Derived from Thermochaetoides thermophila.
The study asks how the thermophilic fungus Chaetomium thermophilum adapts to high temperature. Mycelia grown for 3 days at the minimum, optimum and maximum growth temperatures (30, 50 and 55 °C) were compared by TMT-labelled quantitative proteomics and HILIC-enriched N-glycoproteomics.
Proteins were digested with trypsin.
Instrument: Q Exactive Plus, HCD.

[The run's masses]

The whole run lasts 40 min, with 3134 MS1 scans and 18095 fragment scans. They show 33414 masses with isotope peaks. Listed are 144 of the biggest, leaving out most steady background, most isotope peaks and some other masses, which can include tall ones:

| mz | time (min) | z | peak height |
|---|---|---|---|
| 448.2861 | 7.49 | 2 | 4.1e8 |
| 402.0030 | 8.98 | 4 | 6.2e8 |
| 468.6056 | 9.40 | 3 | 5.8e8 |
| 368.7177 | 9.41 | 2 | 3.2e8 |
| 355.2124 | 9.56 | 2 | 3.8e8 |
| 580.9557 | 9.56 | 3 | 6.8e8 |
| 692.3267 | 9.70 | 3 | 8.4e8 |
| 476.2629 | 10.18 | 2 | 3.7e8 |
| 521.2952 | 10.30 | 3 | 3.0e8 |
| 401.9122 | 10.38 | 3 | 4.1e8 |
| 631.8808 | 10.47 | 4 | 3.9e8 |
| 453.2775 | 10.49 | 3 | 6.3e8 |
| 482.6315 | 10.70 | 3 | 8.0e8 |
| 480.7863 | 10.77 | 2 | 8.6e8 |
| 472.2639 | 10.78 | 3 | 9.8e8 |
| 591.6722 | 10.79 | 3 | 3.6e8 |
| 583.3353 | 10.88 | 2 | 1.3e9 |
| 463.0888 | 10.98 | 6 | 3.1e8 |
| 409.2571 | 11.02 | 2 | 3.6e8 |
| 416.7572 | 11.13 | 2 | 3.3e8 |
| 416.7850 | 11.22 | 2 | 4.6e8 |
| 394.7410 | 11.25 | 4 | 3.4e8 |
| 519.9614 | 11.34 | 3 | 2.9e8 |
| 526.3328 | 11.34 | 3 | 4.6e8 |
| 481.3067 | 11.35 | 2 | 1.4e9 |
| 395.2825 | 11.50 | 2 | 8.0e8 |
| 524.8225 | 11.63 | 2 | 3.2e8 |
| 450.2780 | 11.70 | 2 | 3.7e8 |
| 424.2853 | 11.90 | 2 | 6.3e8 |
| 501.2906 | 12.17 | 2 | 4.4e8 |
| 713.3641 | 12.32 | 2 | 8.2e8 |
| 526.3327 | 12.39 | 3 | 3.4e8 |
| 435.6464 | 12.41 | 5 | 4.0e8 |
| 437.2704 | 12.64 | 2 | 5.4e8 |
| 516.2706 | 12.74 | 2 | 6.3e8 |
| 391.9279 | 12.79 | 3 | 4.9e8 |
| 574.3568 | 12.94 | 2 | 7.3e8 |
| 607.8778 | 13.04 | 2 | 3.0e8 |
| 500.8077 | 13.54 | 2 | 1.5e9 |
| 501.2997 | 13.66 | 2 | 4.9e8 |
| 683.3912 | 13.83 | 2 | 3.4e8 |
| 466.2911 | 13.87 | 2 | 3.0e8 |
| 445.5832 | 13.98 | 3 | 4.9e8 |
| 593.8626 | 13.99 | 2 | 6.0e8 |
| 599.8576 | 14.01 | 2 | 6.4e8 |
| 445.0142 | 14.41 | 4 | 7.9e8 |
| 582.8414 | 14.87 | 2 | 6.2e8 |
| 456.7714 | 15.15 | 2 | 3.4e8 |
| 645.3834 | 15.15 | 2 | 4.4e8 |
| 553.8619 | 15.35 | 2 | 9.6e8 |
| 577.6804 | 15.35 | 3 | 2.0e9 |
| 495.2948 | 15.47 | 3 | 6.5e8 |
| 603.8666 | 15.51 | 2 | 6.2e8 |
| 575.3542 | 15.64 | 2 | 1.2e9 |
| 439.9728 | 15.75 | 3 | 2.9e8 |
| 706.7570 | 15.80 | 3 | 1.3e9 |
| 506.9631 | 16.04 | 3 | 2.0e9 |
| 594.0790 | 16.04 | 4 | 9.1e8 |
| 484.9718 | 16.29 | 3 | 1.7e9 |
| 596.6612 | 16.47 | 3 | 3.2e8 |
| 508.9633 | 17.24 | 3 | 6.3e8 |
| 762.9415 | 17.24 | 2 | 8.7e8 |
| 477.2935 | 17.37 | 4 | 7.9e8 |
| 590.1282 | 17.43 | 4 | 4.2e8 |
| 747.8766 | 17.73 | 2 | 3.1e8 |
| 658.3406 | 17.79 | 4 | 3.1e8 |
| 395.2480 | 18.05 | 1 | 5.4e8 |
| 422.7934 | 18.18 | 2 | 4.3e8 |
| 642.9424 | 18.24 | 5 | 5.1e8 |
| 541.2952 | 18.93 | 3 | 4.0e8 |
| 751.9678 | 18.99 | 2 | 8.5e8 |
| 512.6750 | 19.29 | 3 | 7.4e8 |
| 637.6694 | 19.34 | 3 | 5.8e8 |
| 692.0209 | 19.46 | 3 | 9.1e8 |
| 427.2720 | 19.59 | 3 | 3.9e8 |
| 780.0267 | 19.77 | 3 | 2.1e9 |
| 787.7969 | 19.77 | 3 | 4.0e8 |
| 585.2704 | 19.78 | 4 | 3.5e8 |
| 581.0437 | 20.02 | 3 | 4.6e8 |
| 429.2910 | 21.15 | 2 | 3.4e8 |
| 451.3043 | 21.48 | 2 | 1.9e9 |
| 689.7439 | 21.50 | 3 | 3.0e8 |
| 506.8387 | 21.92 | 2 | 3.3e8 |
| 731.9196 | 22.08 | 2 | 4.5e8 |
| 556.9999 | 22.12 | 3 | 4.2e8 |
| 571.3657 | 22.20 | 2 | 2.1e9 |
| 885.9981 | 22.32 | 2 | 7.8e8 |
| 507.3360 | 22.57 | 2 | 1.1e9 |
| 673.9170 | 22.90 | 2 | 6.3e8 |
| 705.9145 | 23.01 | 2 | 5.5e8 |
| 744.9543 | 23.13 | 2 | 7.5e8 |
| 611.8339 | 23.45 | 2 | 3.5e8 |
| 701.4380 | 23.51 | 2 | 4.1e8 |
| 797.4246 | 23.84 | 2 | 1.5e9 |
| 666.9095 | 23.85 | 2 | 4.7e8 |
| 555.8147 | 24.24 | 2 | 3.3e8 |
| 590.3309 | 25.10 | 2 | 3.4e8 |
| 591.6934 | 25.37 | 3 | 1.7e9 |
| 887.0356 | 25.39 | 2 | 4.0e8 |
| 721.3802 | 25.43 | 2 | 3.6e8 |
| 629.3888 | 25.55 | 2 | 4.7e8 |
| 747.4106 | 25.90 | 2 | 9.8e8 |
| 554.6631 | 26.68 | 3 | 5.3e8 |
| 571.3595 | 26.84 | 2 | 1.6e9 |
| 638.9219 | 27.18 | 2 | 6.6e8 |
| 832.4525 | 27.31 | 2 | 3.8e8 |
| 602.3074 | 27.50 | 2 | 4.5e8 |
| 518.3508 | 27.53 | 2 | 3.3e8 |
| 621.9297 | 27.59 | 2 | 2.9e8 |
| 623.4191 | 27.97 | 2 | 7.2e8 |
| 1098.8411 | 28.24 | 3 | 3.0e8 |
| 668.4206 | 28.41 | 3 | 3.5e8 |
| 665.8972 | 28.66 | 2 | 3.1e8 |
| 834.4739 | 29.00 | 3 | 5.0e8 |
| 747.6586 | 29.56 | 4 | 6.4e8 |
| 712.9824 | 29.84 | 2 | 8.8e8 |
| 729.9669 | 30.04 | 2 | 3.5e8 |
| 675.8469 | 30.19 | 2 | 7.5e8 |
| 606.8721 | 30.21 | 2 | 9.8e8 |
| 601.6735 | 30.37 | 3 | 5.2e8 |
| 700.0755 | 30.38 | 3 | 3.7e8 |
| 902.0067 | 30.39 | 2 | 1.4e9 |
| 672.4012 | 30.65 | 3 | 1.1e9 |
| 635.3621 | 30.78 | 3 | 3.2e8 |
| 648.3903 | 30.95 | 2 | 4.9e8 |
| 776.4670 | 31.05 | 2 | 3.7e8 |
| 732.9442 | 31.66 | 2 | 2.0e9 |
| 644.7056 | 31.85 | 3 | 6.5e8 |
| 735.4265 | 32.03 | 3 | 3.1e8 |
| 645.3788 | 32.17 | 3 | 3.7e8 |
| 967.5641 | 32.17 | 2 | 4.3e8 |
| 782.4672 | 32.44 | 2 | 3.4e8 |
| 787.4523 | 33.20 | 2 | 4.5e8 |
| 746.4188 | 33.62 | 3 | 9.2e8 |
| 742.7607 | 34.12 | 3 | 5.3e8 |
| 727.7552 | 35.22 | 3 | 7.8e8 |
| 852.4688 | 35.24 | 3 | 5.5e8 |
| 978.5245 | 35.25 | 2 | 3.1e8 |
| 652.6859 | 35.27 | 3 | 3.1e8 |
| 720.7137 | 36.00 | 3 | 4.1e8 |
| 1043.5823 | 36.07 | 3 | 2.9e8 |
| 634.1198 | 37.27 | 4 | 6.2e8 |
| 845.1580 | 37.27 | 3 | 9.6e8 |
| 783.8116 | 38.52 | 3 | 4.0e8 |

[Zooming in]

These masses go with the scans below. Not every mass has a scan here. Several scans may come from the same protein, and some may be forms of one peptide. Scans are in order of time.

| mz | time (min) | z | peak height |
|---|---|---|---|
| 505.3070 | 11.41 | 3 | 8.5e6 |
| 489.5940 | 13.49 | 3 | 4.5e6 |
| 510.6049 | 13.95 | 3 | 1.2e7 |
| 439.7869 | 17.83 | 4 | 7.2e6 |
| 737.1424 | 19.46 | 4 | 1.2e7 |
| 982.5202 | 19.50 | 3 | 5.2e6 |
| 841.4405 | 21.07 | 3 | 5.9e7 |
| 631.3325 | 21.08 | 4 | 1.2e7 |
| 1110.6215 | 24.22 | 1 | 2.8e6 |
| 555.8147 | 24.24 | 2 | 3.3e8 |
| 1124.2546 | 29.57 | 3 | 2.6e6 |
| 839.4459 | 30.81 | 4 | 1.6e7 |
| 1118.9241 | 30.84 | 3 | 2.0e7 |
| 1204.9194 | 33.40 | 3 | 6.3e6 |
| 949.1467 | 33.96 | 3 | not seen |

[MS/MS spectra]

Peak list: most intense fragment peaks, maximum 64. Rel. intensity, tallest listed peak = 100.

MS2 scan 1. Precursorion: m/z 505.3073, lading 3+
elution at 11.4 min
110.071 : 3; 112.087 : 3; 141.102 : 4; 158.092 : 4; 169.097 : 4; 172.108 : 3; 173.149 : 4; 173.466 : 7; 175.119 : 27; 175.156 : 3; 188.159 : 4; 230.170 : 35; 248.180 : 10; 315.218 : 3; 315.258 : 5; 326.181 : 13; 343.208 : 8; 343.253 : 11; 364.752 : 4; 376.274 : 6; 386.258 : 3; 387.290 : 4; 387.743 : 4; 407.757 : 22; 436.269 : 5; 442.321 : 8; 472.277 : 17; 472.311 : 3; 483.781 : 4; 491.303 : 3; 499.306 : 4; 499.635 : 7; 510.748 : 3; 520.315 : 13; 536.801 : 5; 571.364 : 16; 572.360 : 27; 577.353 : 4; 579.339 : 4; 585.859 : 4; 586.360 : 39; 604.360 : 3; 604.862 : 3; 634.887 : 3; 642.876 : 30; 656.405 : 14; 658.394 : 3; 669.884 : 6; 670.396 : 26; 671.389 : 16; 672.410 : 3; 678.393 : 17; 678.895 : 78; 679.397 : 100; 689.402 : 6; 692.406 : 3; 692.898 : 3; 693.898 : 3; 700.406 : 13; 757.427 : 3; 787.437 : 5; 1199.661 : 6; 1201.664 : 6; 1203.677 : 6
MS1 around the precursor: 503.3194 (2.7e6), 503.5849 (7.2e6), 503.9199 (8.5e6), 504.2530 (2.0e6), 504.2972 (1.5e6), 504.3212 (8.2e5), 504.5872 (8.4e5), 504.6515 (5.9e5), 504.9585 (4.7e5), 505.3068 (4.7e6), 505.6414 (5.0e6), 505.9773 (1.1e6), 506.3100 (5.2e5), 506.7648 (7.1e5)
Ion assignments:
| m/z | ion |
|---|---|
| 175.119 | y1 +R |
| 343.208 | y3 +PA |
| 172.108 | y3++ |
| 472.277 | y6++ +E(cam)GK(tmt) |
| 536.801 | y7++ +E |
| 343.253 | b1 +(tmt)-L |
| 442.321 | b2 +V |
| 571.364 | b3 +E |
| 757.427 | b4 +E(cam) |
| 586.360 | b6++ +GK(tmt) |
| 634.887 | b7++ +P |
| 670.396 | b8++ +A |
| 158.092 | y1-NH3 |
| 326.181 | y3-NH3 |
| 577.353 | b6-H2O++ |
| 315.258 | a1 |
| 499.306 | precursor-H2O+++ |
| 499.635 | precursor-NH3+++ |
| 112.087 | immonium R-NH3 |
| 230.170 | tag ion |
First choice: (tmt)-LVEE(cam)GK(tmt)PAR
Confidence: less likely, 30%
Other contenders: nothing close
Protein: homogentisate 1,2-dioxygenase (CTHT_0044520, G0S946, Chaetomium thermophilum), if the peptide is right

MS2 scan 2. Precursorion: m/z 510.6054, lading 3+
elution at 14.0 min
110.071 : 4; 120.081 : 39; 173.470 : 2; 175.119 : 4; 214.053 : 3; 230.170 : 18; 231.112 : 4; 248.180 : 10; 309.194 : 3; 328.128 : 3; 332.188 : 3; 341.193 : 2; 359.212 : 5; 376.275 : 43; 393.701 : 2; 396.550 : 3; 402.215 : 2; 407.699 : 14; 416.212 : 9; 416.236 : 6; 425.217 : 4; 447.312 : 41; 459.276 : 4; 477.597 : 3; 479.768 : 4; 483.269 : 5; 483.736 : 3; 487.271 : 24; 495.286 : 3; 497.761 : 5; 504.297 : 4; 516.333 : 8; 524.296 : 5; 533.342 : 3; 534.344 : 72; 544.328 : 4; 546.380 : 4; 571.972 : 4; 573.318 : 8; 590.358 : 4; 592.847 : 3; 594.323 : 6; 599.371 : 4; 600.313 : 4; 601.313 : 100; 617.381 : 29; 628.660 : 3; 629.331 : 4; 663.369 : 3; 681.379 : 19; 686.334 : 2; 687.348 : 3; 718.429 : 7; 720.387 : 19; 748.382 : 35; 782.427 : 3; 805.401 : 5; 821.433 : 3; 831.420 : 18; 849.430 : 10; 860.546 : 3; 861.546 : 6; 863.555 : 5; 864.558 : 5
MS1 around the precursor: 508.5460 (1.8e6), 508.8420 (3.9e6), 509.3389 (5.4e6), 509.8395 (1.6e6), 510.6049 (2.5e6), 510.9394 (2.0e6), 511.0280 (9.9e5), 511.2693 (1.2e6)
Ion assignments:
| m/z | ion |
|---|---|
| 376.275 | y1 +K(tmt) |
| 447.312 | y2 +A |
| 534.344 | y3 +S |
| 681.379 | y4 +M(ox) |
| 341.193 | y4++ |
| 782.427 | y5 +T |
| 359.212 | b1 +(tmt)-E |
| 416.236 | b2 +G |
| 487.271 | b3 +A |
| 601.313 | b4 +N |
| 748.382 | b5 +F |
| 849.430 | b6 +T |
| 516.333 | y3-H2O |
| 617.381 | y4-CH4SO |
| 663.369 | y4-H2O |
| 309.194 | y4-CH4SO++ |
| 332.188 | y4-H2O++ |
| 718.429 | y5-CH4SO |
| 831.420 | b6-H2O |
| 459.276 | a3 |
| 573.318 | a4 |
| 720.387 | a5 |
| 821.433 | a6 |
| 120.081 | immonium F |
| 230.170 | tag ion |
First choice: (tmt)-EGANFTM(ox)SAK(tmt)
Confidence: almost certain, 99%
Other contenders: nothing close
Protein: Rho GDP-dissociation inhibitor-like protein (CTHT_0036910, G0S7N0, Chaetomium thermophilum)

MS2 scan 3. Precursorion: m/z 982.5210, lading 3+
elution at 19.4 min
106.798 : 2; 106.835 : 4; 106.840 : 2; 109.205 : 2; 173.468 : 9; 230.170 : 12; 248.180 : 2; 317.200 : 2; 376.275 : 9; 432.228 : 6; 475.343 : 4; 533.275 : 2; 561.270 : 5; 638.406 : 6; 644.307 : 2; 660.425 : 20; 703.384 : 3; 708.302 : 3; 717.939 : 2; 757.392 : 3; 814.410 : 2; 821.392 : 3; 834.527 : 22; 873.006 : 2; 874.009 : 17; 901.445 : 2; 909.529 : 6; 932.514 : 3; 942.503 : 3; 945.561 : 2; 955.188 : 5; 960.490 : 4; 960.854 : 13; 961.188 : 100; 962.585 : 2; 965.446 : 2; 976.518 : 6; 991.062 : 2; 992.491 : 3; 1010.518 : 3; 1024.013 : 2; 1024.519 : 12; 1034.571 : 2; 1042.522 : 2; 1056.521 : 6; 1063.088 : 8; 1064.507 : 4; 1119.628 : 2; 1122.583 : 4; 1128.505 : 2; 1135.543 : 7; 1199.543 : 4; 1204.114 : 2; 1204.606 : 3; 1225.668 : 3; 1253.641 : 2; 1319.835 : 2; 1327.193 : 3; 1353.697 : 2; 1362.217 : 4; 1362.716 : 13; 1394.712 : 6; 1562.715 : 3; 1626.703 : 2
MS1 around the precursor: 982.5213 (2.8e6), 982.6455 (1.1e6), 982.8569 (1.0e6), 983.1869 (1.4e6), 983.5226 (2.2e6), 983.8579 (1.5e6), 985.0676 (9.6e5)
Ion assignments:
| m/z | ion |
|---|---|
| 376.275 | y1 +K(tmt) |
| 475.343 | y2 +V |
| 638.406 | y3 +Y |
| 834.527 | y5 +PV |
| 962.585 | y6 +Q |
| 1319.835 | y7 +K(tmt) |
| 660.425 | y7++ |
| 717.939 | y8++ +D |
| 874.009 | y11++ +PNT |
| 909.529 | y12++ +A |
| 991.062 | y13++ +Y |
| 1034.571 | y14++ +S |
| 1063.088 | y15++ +G |
| 1119.628 | y16++ +I |
| 317.200 | b1 +(tmt)-S |
| 432.228 | b2 +D |
| 561.270 | b3 +E |
| 708.302 | b4 +M(ox) |
| 821.392 | b5 +I |
| 965.446 | b7 +GS |
| 1128.505 | b8 +Y |
| 1199.543 | b9 +A |
| 1626.703 | b13 |
| 992.491 | b14++ +K(tmt) |
| 1056.521 | b15++ +Q |
| 945.561 | y6-NH3 |
| 644.307 | b4-CH4SO |
| 757.392 | b5-CH4SO |
| 814.410 | b6-CH4SO |
| 901.445 | b7-CH4SO |
| 1064.507 | b8-CH4SO |
| 1135.543 | b9-CH4SO |
| 1562.715 | b13-CH4SO |
| 533.275 | a3 |
| 961.188 | precursor-CH4SO+++ |
| 976.518 | precursor-H2O+++ |
| 230.170 | tag ion |
First choice: (tmt)-SDEM(ox)IGSYAPNTDK(tmt)QPVYVK(tmt)
Confidence: almost certain, 99%
Other contenders: nothing close
Protein: Rho GDP-dissociation inhibitor-like protein (CTHT_0036910, G0S7N0, Chaetomium thermophilum)

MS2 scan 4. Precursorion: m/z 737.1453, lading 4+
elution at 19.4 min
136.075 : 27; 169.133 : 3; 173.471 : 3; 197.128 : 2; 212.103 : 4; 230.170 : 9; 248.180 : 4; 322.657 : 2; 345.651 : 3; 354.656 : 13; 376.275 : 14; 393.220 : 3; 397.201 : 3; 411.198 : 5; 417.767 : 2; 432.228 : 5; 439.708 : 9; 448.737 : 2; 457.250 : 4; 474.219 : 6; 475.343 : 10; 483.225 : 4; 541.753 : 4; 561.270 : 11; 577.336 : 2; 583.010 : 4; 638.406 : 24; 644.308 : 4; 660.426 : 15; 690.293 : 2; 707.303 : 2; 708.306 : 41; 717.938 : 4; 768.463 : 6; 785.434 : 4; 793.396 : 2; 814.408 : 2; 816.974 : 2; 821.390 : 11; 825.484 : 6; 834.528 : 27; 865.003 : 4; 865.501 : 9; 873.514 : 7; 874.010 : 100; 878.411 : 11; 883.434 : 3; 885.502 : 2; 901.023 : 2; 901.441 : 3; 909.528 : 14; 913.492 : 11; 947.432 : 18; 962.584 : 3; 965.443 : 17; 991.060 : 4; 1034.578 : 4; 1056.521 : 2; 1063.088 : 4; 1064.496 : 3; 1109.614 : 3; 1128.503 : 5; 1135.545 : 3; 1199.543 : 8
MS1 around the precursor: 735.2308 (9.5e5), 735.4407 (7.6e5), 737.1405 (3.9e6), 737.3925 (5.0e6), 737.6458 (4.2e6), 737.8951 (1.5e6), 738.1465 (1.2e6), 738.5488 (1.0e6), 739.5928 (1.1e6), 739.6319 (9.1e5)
Same neutral mass as scan 3, in a different charge state and at about the same time. The peaks in common include scan 3's y6, y7++, y8++, y11++, y12++, y13++, y14++ and y15++.
Ion assignments:
| m/z | ion |
|---|---|
| 376.275 | y1 +K(tmt) |
| 475.343 | y2 +V |
| 638.406 | y3 +Y |
| 834.528 | y5 +PV |
| 417.767 | y5++ |
| 962.584 | y6 +Q |
| 660.426 | y7++ +K(tmt) |
| 717.938 | y8++ +D |
| 768.463 | y9++ +T |
| 825.484 | y10++ +N |
| 874.010 | y11++ +P |
| 583.010 | y11+++ |
| 909.528 | y12++ +A |
| 991.060 | y13++ +Y |
| 1034.578 | y14++ +S |
| 1063.088 | y15++ +G |
| 432.228 | b2 +(tmt)-SD |
| 561.270 | b3 +E |
| 708.306 | b4 +M(ox) |
| 821.390 | b5 +I |
| 878.411 | b6 +G |
| 965.443 | b7 +S |
| 1128.503 | b8 +Y |
| 1199.543 | b9 +A |
| 1056.521 | b15++ |
| 816.974 | y10-NH3++ |
| 865.003 | y11-H2O++ |
| 865.501 | y11-NH3++ |
| 901.023 | y12-NH3++ |
| 644.308 | b4-CH4SO |
| 690.293 | b4-H2O |
| 814.408 | b6-CH4SO |
| 901.441 | b7-CH4SO |
| 947.432 | b7-H2O |
| 1135.545 | b9-CH4SO |
| 793.396 | a5 |
| 169.133 | internal PV-CO |
| 197.128 | internal PV |
| 212.103 | internal PN |
| 785.434 | internal PNTDK(tmt) |
| 913.492 | internal PNTDK(tmt)Q |
| 136.075 | immonium Y |
| 230.170 | tag ion |
First choice: (tmt)-SDEM(ox)IGSYAPNTDK(tmt)QPVYVK(tmt)
Confidence: almost certain, 99%
Other contenders: nothing close
Protein: Rho GDP-dissociation inhibitor-like protein (CTHT_0036910, G0S7N0, Chaetomium thermophilum)

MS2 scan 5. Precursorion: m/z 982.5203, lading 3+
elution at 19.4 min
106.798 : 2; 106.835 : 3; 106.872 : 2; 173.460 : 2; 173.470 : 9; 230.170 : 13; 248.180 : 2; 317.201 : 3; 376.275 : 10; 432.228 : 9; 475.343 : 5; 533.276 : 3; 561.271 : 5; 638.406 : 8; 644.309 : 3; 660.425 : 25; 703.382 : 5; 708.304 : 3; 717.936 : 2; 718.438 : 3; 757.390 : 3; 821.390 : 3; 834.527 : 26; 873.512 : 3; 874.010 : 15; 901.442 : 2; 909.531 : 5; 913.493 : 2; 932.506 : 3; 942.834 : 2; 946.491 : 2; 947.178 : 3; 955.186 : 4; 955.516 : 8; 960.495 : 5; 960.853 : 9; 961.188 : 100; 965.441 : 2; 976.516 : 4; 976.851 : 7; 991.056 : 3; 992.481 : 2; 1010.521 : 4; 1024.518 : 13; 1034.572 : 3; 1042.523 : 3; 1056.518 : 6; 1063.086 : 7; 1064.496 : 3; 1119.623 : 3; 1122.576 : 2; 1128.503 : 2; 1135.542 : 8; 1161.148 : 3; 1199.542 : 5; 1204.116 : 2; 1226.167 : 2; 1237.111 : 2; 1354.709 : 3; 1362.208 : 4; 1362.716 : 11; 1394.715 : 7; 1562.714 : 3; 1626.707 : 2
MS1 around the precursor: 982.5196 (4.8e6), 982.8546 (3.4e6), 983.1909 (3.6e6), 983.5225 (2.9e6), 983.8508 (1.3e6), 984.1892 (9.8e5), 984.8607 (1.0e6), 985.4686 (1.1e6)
The same precursor as scan 3 and at about the same time. Recurring here: that scan's y7++, y8++, y11++, y12++, y13++, y14++, y15++ and y16++.
Ion assignments:
| m/z | ion |
|---|---|
| 376.275 | y1 +K(tmt) |
| 475.343 | y2 +V |
| 638.406 | y3 +Y |
| 834.527 | y5 +PV |
| 660.425 | y7++ +K(tmt)Q |
| 717.936 | y8++ +D |
| 874.010 | y11++ +PNT |
| 909.531 | y12++ +A |
| 991.056 | y13++ +Y |
| 1034.572 | y14++ +S |
| 1063.086 | y15++ +G |
| 1119.623 | y16++ +I |
| 317.201 | b1 +(tmt)-S |
| 432.228 | b2 +D |
| 561.271 | b3 +E |
| 708.304 | b4 +M(ox) |
| 821.390 | b5 +I |
| 965.441 | b7 +GS |
| 1128.503 | b8 +Y |
| 1199.542 | b9 +A |
| 1626.707 | b13 |
| 992.481 | b14++ +K(tmt) |
| 1056.518 | b15++ +Q |
| 644.309 | b4-CH4SO |
| 757.390 | b5-CH4SO |
| 901.442 | b7-CH4SO |
| 1135.542 | b9-CH4SO |
| 1562.714 | b13-CH4SO |
| 533.276 | a3 |
| 961.188 | precursor-CH4SO+++ |
| 976.516 | precursor-H2O+++ |
| 976.851 | precursor-NH3+++ |
| 913.493 | internal PNTDK(tmt)Q |
| 230.170 | tag ion |
| 718.438 | y8++ iso1 |
First choice: (tmt)-SDEM(ox)IGSYAPNTDK(tmt)QPVYVK(tmt)
Confidence: almost certain, 99%
Other contenders: nothing close
Protein: Rho GDP-dissociation inhibitor-like protein (CTHT_0036910, G0S7N0, Chaetomium thermophilum)

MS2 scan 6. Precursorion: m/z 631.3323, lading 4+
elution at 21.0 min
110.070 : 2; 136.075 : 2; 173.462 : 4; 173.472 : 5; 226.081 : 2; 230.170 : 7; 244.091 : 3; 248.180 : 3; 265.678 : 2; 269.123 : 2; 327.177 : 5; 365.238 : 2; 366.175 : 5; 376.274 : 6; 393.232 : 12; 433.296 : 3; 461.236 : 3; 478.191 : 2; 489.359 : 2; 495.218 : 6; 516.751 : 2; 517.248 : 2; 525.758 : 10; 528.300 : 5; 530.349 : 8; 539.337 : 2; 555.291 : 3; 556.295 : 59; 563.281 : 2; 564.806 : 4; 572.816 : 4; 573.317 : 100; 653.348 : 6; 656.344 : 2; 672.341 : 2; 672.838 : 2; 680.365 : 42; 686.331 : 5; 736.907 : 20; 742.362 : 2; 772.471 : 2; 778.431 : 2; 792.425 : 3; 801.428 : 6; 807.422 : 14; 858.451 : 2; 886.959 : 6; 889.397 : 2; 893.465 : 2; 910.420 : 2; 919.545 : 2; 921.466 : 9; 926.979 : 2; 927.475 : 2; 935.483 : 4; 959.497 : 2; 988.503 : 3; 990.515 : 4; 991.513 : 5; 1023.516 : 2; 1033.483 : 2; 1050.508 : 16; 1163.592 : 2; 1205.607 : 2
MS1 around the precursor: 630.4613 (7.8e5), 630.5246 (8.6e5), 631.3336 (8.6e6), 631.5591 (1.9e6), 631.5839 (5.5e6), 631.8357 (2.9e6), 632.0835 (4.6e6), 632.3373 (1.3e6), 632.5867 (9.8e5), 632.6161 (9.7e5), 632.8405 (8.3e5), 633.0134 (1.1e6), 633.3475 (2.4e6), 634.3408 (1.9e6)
Ion assignments:
| m/z | ion |
|---|---|
| 376.274 | y1 +K(tmt) |
| 489.359 | y2 +I |
| 778.431 | y4 +EC(cam) |
| 573.317 | y7++ +PNR |
| 680.365 | y9++ +VD |
| 736.907 | y10++ +L |
| 801.428 | y11++ +E |
| 858.451 | y12++ +N |
| 886.959 | y13++ +G |
| 935.483 | y14++ +P |
| 656.344 | y15+++ +P |
| 393.232 | b1 +(tmt)-Y |
| 556.295 | b2 +Y |
| 653.348 | b3 +P |
| 807.422 | b5 +PG |
| 921.466 | b6 +N |
| 1050.508 | b7 +E |
| 1163.592 | b8 +L |
| 564.806 | y7-NH3++ |
| 792.425 | y11-H2O++ |
| 926.979 | y14-NH3++ |
| 1033.483 | b7-NH3 |
| 365.238 | a1 |
| 528.300 | a2 |
| 893.465 | a6 |
| 226.081 | internal NE-H2O |
| 244.091 | internal NE |
| 269.123 | internal PGN |
| 366.175 | internal PPGN |
| 495.218 | internal PPGNE |
| 136.075 | immonium Y |
| 230.170 | tag ion |
| 927.475 | y14-NH3++ iso1 |
First choice: (tmt)-YYPPGNELVDPNREC(cam)IK(tmt)
Confidence: almost certain, 99%
Other contenders: nothing close
Protein: WSC domain-containing protein (CTHT_0037010, G0S7P0, Chaetomium thermophilum)

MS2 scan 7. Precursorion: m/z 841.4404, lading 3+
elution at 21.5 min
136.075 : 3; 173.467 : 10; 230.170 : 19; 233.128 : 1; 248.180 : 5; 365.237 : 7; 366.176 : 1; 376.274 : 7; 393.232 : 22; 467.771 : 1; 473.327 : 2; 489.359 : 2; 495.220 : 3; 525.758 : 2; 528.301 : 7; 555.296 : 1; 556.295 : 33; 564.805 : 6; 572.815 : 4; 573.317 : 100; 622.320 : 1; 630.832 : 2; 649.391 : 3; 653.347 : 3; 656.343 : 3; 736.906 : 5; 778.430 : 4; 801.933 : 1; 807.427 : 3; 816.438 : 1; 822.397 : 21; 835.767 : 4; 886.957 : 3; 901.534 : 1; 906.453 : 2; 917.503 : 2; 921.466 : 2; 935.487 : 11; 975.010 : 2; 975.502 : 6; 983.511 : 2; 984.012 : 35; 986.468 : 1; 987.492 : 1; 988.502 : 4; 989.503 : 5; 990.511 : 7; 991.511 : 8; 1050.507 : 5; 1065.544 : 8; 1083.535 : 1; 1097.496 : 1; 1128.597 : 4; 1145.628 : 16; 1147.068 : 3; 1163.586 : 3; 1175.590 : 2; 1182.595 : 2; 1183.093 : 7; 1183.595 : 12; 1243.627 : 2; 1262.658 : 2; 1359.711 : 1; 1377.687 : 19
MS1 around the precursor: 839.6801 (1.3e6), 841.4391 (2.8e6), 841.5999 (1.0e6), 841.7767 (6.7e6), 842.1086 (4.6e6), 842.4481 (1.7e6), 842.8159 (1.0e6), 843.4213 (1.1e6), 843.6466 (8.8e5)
Same neutral mass as scan 6, in a different charge state and at about the same time. Shared peaks include that scan's y1, y2, y4, y7++, y10++, y13++, y14++ and y15+++.
Ion assignments:
| m/z | ion |
|---|---|
| 376.274 | y1 +K(tmt) |
| 489.359 | y2 +I |
| 649.391 | y3 +C(cam) |
| 778.430 | y4 +E |
| 467.771 | y5++ +R |
| 1145.628 | y7 +PN |
| 573.317 | y7++ |
| 630.832 | y8++ +D |
| 1359.711 | y9 +V |
| 736.906 | y10++ +L |
| 886.957 | y13++ +GNE |
| 935.487 | y14++ +P |
| 984.012 | y15++ +P |
| 656.343 | y15+++ |
| 1065.544 | y16++ +Y |
| 393.232 | b1 +(tmt)-Y |
| 556.295 | b2 +Y |
| 653.347 | b3 +P |
| 807.427 | b5 +PG |
| 921.466 | b6 +N |
| 1050.507 | b7 +E |
| 1163.586 | b8 +L |
| 1262.658 | b9 +V |
| 1377.687 | b10 +D |
| 917.503 | y5-NH3 |
| 1128.597 | y7-NH3 |
| 564.805 | y7-NH3++ |
| 1243.627 | y8-NH3 |
| 622.320 | y8-NH3++ |
| 975.010 | y15-H2O++ |
| 975.502 | y15-NH3++ |
| 365.237 | a1 |
| 528.301 | a2 |
| 835.767 | precursor-NH3+++ |
| 366.176 | internal PPGN |
| 495.220 | internal PPGNE |
| 136.075 | immonium Y |
| 230.170 | tag ion |
First choice: (tmt)-YYPPGNELVDPNREC(cam)IK(tmt)
Confidence: almost certain, 99%
Other contenders: nothing close
Protein: WSC domain-containing protein (CTHT_0037010, G0S7P0, Chaetomium thermophilum)

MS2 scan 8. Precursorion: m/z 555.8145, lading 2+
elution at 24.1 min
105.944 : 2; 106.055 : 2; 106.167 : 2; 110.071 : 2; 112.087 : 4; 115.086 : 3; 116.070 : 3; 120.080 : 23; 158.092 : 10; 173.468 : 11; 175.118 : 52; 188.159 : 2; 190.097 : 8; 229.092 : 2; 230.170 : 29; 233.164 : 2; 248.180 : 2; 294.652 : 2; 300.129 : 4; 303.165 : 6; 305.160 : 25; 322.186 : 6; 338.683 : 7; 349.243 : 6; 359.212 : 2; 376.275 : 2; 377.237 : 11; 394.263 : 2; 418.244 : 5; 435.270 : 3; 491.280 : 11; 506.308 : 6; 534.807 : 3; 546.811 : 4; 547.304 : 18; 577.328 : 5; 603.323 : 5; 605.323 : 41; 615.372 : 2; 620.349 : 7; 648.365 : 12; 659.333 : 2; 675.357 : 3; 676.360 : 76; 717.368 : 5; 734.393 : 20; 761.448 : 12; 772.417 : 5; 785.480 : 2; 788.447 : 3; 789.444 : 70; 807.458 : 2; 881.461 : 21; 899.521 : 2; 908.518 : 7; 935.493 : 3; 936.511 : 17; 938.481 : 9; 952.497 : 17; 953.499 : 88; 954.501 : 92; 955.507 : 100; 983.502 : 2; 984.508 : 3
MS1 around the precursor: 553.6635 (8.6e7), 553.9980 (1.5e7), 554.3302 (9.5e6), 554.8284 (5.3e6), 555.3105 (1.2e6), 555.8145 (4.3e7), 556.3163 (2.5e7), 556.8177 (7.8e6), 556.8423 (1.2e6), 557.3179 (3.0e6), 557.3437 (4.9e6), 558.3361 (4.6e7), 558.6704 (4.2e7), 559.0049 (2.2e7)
Ion assignments:
| m/z | ion |
|---|---|
| 175.118 | y1 +R |
| 322.186 | y2 +F |
| 435.270 | y3 +L |
| 506.308 | y4 +A |
| 620.349 | y5 +N |
| 734.393 | y6 +N |
| 377.237 | b1 +(tmt)-F |
| 491.280 | b2 +N |
| 605.323 | b3 +N |
| 676.360 | b4 +A |
| 789.444 | b5 +L |
| 936.511 | b6 +F |
| 158.092 | y1-NH3 |
| 305.160 | y2-NH3 |
| 418.244 | y3-NH3 |
| 603.323 | y5-NH3 |
| 717.368 | y6-NH3 |
| 659.333 | b4-NH3 |
| 772.417 | b5-NH3 |
| 349.243 | a1 |
| 577.328 | a3 |
| 648.365 | a4 |
| 761.448 | a5 |
| 908.518 | a6 |
| 546.811 | precursor-H2O++ |
| 547.304 | precursor-NH3++ |
| 229.092 | internal NN |
| 300.129 | internal NNA |
| 112.087 | immonium R-NH3 |
| 120.080 | immonium F |
| 230.170 | tag ion |
First choice: (tmt)-FNNALFR
Confidence: almost certain, 99%
Other contenders: nothing close
Protein: homogentisate 1,2-dioxygenase (CTHT_0044520, G0S946, Chaetomium thermophilum)

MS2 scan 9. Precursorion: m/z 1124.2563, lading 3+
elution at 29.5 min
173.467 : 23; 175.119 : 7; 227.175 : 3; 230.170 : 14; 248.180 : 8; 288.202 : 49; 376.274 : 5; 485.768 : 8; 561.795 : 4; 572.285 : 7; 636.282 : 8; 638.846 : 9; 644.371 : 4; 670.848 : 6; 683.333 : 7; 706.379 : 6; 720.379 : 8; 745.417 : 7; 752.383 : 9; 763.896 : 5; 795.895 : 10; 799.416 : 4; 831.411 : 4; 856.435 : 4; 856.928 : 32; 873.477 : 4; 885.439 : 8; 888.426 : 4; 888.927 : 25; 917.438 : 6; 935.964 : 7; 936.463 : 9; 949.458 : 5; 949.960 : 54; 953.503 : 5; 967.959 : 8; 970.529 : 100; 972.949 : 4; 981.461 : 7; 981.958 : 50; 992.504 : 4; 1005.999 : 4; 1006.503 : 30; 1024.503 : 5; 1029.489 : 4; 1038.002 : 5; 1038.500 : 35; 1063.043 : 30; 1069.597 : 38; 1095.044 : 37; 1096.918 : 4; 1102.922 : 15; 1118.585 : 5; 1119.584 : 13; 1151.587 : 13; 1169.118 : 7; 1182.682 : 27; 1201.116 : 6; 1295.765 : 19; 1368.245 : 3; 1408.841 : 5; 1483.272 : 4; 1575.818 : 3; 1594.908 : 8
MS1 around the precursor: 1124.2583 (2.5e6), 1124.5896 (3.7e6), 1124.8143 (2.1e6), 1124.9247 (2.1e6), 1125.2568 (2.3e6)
Ion assignments:
| m/z | ion |
|---|---|
| 175.119 | y1 +R |
| 288.202 | y2 +I |
| 644.371 | y6 |
| 745.417 | y7 +T |
| 873.477 | y8 +Q |
| 970.529 | y9 +P |
| 485.768 | y9++ |
| 1069.597 | y10 +V |
| 1182.682 | y11 +I |
| 1295.765 | y12 +L |
| 1408.841 | y13 +I |
| 1594.908 | y15 +GE |
| 1368.245 | y23++ |
| 636.282 | b4 |
| 561.795 | b6++ +K(tmt)E |
| 670.848 | b8++ +AF |
| 752.383 | b9++ +Y |
| 795.895 | b10++ +S |
| 831.411 | b11++ +A |
| 888.927 | b12++ +D |
| 917.438 | b13++ +G |
| 981.958 | b14++ +E |
| 1038.500 | b15++ +I |
| 1095.044 | b16++ +L |
| 1151.587 | b17++ +I |
| 1201.116 | b18++ +V |
| 953.503 | y9-NH3 |
| 572.285 | b4-CH4SO |
| 972.949 | b14-H2O++ |
| 1029.489 | b15-H2O++ |
| 1102.922 | precursor-CH4SO+++ |
| 1118.585 | precursor-NH3+++ |
| 227.175 | internal IL |
| 230.170 | tag ion |
First choice: (tmt)-SM(ox)GDK(tmt)EAFYSADGEILIVPQTGALDIR
Confidence: almost certain, 99%
Other contenders: nothing close
Protein: homogentisate 1,2-dioxygenase (CTHT_0044520, G0S946, Chaetomium thermophilum)

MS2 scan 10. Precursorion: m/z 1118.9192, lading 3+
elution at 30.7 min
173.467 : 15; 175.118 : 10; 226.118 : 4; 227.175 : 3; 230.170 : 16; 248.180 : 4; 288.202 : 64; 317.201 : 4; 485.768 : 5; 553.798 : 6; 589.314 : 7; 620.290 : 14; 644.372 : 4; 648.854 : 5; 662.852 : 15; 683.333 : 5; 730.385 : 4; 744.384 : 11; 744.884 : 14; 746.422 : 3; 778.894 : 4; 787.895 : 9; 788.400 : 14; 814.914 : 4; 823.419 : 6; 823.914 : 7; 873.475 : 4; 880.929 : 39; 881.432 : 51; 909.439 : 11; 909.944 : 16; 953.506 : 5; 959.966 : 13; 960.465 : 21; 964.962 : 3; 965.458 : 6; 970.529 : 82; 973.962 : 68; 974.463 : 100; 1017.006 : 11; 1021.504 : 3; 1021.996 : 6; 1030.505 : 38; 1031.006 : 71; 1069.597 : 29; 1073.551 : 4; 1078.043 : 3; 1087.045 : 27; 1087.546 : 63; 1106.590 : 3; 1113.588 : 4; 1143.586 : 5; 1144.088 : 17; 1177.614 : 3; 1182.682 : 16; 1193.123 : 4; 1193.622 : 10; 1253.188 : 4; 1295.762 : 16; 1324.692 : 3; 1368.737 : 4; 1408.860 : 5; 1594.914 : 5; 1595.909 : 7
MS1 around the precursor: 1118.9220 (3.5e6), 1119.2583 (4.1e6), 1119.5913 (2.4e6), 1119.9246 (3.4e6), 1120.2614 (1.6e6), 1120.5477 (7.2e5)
Relative to scan 9, this peptide measures about 16.01 Da lighter. Shared peaks include scan 9's y8, y9, y9++, y10, y11, y12, y13 and y15. Shifted by that mass, divided by the ion's charge: that scan's b6++ to 553.798, b8++ to 662.852, b9++ to 744.384, b10++ to 787.895, b11++ to 823.419.
Ion assignments:
| m/z | ion |
|---|---|
| 175.118 | y1 +R |
| 288.202 | y2 +I |
| 644.372 | y6 |
| 873.475 | y8 +QT |
| 970.529 | y9 +P |
| 485.768 | y9++ |
| 1069.597 | y10 +V |
| 1182.682 | y11 +I |
| 1295.762 | y12 +L |
| 1408.860 | y13 +I |
| 1594.914 | y15 +GE |
| 317.201 | b1 +(tmt)-S |
| 620.290 | b4 +MGD |
| 1106.590 | b6 +K(tmt)E |
| 553.798 | b6++ |
| 589.314 | b7++ +A |
| 1324.692 | b8 +F |
| 662.852 | b8++ |
| 744.384 | b9++ +Y |
| 787.895 | b10++ +S |
| 823.419 | b11++ +A |
| 880.929 | b12++ +D |
| 909.439 | b13++ +G |
| 973.962 | b14++ +E |
| 1030.505 | b15++ +I |
| 1087.045 | b16++ +L |
| 1143.586 | b17++ +I |
| 1193.123 | b18++ +V |
| 953.506 | y9-NH3 |
| 778.894 | b10-H2O++ |
| 964.962 | b14-H2O++ |
| 1021.504 | b15-H2O++ |
| 1021.996 | b15-NH3++ |
| 1078.043 | b16-H2O++ |
| 226.118 | internal PQ |
| 227.175 | internal IL |
| 230.170 | tag ion |
| 744.884 | b9++ iso1 |
| 788.400 | b10++ iso1 |
| 823.914 | b11++ iso1 |
| 881.432 | b12++ iso1 |
| 909.944 | b13++ iso1 |
| 965.458 | b14-H2O++ iso1 |
| 974.463 | b14++ iso1 |
| 1031.006 | b15++ iso1 |
| 1087.546 | b16++ iso1 |
| 1193.622 | b18++ iso1 |
| 1595.909 | y15 iso1 |
First choice: (tmt)-SMGDK(tmt)EAFYSADGEILIVPQTGALDIR
Confidence: almost certain, 99%
Other contenders: nothing close
Protein: homogentisate 1,2-dioxygenase (CTHT_0044520, G0S946, Chaetomium thermophilum)

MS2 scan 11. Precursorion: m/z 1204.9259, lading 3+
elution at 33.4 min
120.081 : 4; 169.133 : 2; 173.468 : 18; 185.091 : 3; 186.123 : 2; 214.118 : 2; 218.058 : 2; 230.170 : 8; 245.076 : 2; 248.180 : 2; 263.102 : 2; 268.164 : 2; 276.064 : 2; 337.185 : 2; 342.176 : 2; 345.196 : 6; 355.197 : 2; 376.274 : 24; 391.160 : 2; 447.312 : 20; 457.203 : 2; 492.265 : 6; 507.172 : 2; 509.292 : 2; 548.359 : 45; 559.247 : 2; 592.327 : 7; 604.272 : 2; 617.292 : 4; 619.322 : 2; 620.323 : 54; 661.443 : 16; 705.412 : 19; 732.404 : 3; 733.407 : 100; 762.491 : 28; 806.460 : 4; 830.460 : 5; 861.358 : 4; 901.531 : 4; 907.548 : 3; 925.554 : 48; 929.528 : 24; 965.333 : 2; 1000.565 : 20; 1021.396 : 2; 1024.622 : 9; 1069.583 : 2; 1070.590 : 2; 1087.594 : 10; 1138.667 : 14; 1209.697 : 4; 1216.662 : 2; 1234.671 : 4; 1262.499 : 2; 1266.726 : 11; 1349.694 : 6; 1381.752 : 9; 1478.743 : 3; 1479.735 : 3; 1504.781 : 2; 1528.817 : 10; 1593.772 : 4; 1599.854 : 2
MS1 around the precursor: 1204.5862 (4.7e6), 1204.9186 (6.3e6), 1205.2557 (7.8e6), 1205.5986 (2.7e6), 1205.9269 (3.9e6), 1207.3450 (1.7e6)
Ion assignments:
| m/z | ion |
|---|---|
| 376.274 | y1 +K(tmt) |
| 447.312 | y2 +A |
| 548.359 | y3 +T |
| 661.443 | y4 +I |
| 762.491 | y5 +T |
| 925.554 | y6 +Y |
| 1024.622 | y7 +V |
| 1138.667 | y8 +N |
| 1209.697 | y9 +A |
| 1266.726 | y10 +G |
| 1381.752 | y11 +D |
| 1528.817 | y12 +F |
| 1599.854 | y13 +A |
| 345.196 | b1 +(tmt)-D |
| 492.265 | b2 +F |
| 620.323 | b3 +Q |
| 733.407 | b4 +I |
| 830.460 | b5 +P |
| 929.528 | b6 +V |
| 1000.565 | b7 +A |
| 1087.594 | b8 +S |
| 1234.671 | b9 +F |
| 1349.694 | b10 +D |
| 1478.743 | b11 +E |
| 1593.772 | b12 +D |
| 907.548 | y6-H2O |
| 1069.583 | b8-H2O |
| 1216.662 | b9-H2O |
| 592.327 | a3 |
| 705.412 | a4 |
| 901.531 | a6 |
| 186.123 | internal NV-CO |
| 214.118 | internal NV |
| 218.058 | internal C(cam)G |
| 245.076 | internal DE |
| 263.102 | internal FD |
| 268.164 | internal PVA |
| 276.064 | internal DC(cam) |
| 342.176 | internal GANV |
| 355.197 | internal PVAS |
| 391.160 | internal AFDG |
| 507.172 | internal FDED |
| 617.292 | internal PVASFD |
| 120.081 | immonium F |
| 230.170 | tag ion |
| 1070.590 | b8-H2O iso1 |
| 1479.735 | b11 iso1 |
First choice: (tmt)-DFQIPVASFDEDC(cam)GTTAFDGANVYTITAK(tmt) as its M+1 isotope
Confidence: almost certain, 99%
Other contenders: nothing close
Protein: homogentisate 1,2-dioxygenase (CTHT_0044520, G0S946, Chaetomium thermophilum)

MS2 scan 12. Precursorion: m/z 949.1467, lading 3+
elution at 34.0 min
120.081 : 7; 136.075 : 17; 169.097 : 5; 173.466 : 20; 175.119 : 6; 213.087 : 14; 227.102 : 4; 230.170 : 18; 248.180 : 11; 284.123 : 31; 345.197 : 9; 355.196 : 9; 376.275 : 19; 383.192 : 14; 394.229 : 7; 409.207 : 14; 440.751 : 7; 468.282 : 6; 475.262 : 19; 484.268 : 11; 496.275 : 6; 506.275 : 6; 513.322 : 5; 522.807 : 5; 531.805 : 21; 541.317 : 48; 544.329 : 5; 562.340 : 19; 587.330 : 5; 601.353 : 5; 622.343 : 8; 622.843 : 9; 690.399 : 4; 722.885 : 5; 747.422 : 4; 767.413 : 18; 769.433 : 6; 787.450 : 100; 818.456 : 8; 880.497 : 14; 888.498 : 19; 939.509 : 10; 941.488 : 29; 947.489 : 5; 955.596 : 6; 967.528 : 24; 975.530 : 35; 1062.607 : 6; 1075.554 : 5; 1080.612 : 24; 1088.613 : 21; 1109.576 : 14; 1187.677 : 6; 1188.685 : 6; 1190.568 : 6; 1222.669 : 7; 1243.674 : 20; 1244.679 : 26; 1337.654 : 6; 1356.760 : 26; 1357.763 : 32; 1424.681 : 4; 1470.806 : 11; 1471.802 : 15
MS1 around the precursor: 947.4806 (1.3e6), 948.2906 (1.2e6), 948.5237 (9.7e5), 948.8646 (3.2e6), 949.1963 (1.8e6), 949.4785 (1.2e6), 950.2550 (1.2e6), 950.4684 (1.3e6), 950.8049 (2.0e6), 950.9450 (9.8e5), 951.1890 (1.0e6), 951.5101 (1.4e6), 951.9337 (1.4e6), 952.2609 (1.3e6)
Ion assignments:
| m/z | ion |
|---|---|
| 175.119 | y1 +R |
| 506.275 | y4 +LMS |
| 747.422 | y7 +AAV |
| 818.456 | y8 +A |
| 947.489 | y9 +E |
| 1075.554 | y10 +Q |
| 1190.568 | y11 +D |
| 1337.654 | y12 +F |
| 1424.681 | y13 +S |
| 544.329 | b3 +(tmt)-NLS |
| 601.353 | b4 +G |
| 769.433 | b6 +PA |
| 941.488 | b8 +GD |
| 1109.576 | b10 +PA |
| 1222.669 | b11 +I |
| 587.330 | y5-H2O |
| 120.081 | immonium F |
| 230.170 | tag ion |
First choice: (tmt)-NLSGPAGDPAIAQSFDQEAAAVLMSR
Confidence: highly likely, 90%
Other contenders: nothing close
Protein: Protein transport protein SEC23 (CTHT_0066370, G0SGH7, Chaetomium thermophilum)

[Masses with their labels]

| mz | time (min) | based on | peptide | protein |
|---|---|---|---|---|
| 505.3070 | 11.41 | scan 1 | (tmt)-LVEE(cam)GK(tmt)PAR (only a guess) | homogentisate 1,2-dioxygenase (G0S946), if the peptide is right |
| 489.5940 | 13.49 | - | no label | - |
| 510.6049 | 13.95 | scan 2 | (tmt)-EGANFTM(ox)SAK(tmt) | Rho GDP-dissociation inhibitor-like protein (G0S7N0) |
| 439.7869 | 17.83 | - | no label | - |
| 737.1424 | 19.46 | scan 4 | (tmt)-SDEM(ox)IGSYAPNTDK(tmt)QPVYVK(tmt) | Rho GDP-dissociation inhibitor-like protein (G0S7N0) |
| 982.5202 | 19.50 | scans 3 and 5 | (tmt)-SDEM(ox)IGSYAPNTDK(tmt)QPVYVK(tmt) | Rho GDP-dissociation inhibitor-like protein (G0S7N0) |
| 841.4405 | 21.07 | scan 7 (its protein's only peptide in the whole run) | (tmt)-YYPPGNELVDPNREC(cam)IK(tmt) | WSC domain-containing protein (G0S7P0) (rests on one peptide) |
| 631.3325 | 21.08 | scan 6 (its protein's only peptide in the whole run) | (tmt)-YYPPGNELVDPNREC(cam)IK(tmt) | WSC domain-containing protein (G0S7P0) (rests on one peptide) |
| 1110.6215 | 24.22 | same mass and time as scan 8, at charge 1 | (tmt)-FNNALFR | homogentisate 1,2-dioxygenase (G0S946) |
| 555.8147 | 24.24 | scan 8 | (tmt)-FNNALFR | homogentisate 1,2-dioxygenase (G0S946) |
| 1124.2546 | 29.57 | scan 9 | (tmt)-SM(ox)GDK(tmt)EAFYSADGEILIVPQTGALDIR | homogentisate 1,2-dioxygenase (G0S946) |
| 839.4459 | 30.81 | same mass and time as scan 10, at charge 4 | (tmt)-SMGDK(tmt)EAFYSADGEILIVPQTGALDIR | homogentisate 1,2-dioxygenase (G0S946) |
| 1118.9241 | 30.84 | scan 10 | (tmt)-SMGDK(tmt)EAFYSADGEILIVPQTGALDIR | homogentisate 1,2-dioxygenase (G0S946) |
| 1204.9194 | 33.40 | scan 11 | (tmt)-DFQIPVASFDEDC(cam)GTTAFDGANVYTITAK(tmt) as its M+1 isotope | homogentisate 1,2-dioxygenase (G0S946) |
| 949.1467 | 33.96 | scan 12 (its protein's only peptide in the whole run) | (tmt)-NLSGPAGDPAIAQSFDQEAAAVLMSR | Protein transport protein SEC23 (G0SGH7) (rests on one peptide) |

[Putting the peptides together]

- Scans 2, 3, 4 and 5: 2 peptides of Rho GDP-dissociation inhibitor-like protein (CTHT_0036910, G0S7N0, Chaetomium thermophilum). These scans cover residues 124-133 and 162-181 of its 225 residues.
- Scans 8, 9, 10 and 11: 3 peptides of homogentisate 1,2-dioxygenase (CTHT_0044520, G0S946, Chaetomium thermophilum). These scans cover residues 151-177 and 240-275 of its 471 residues. Scan 1 may belong here too.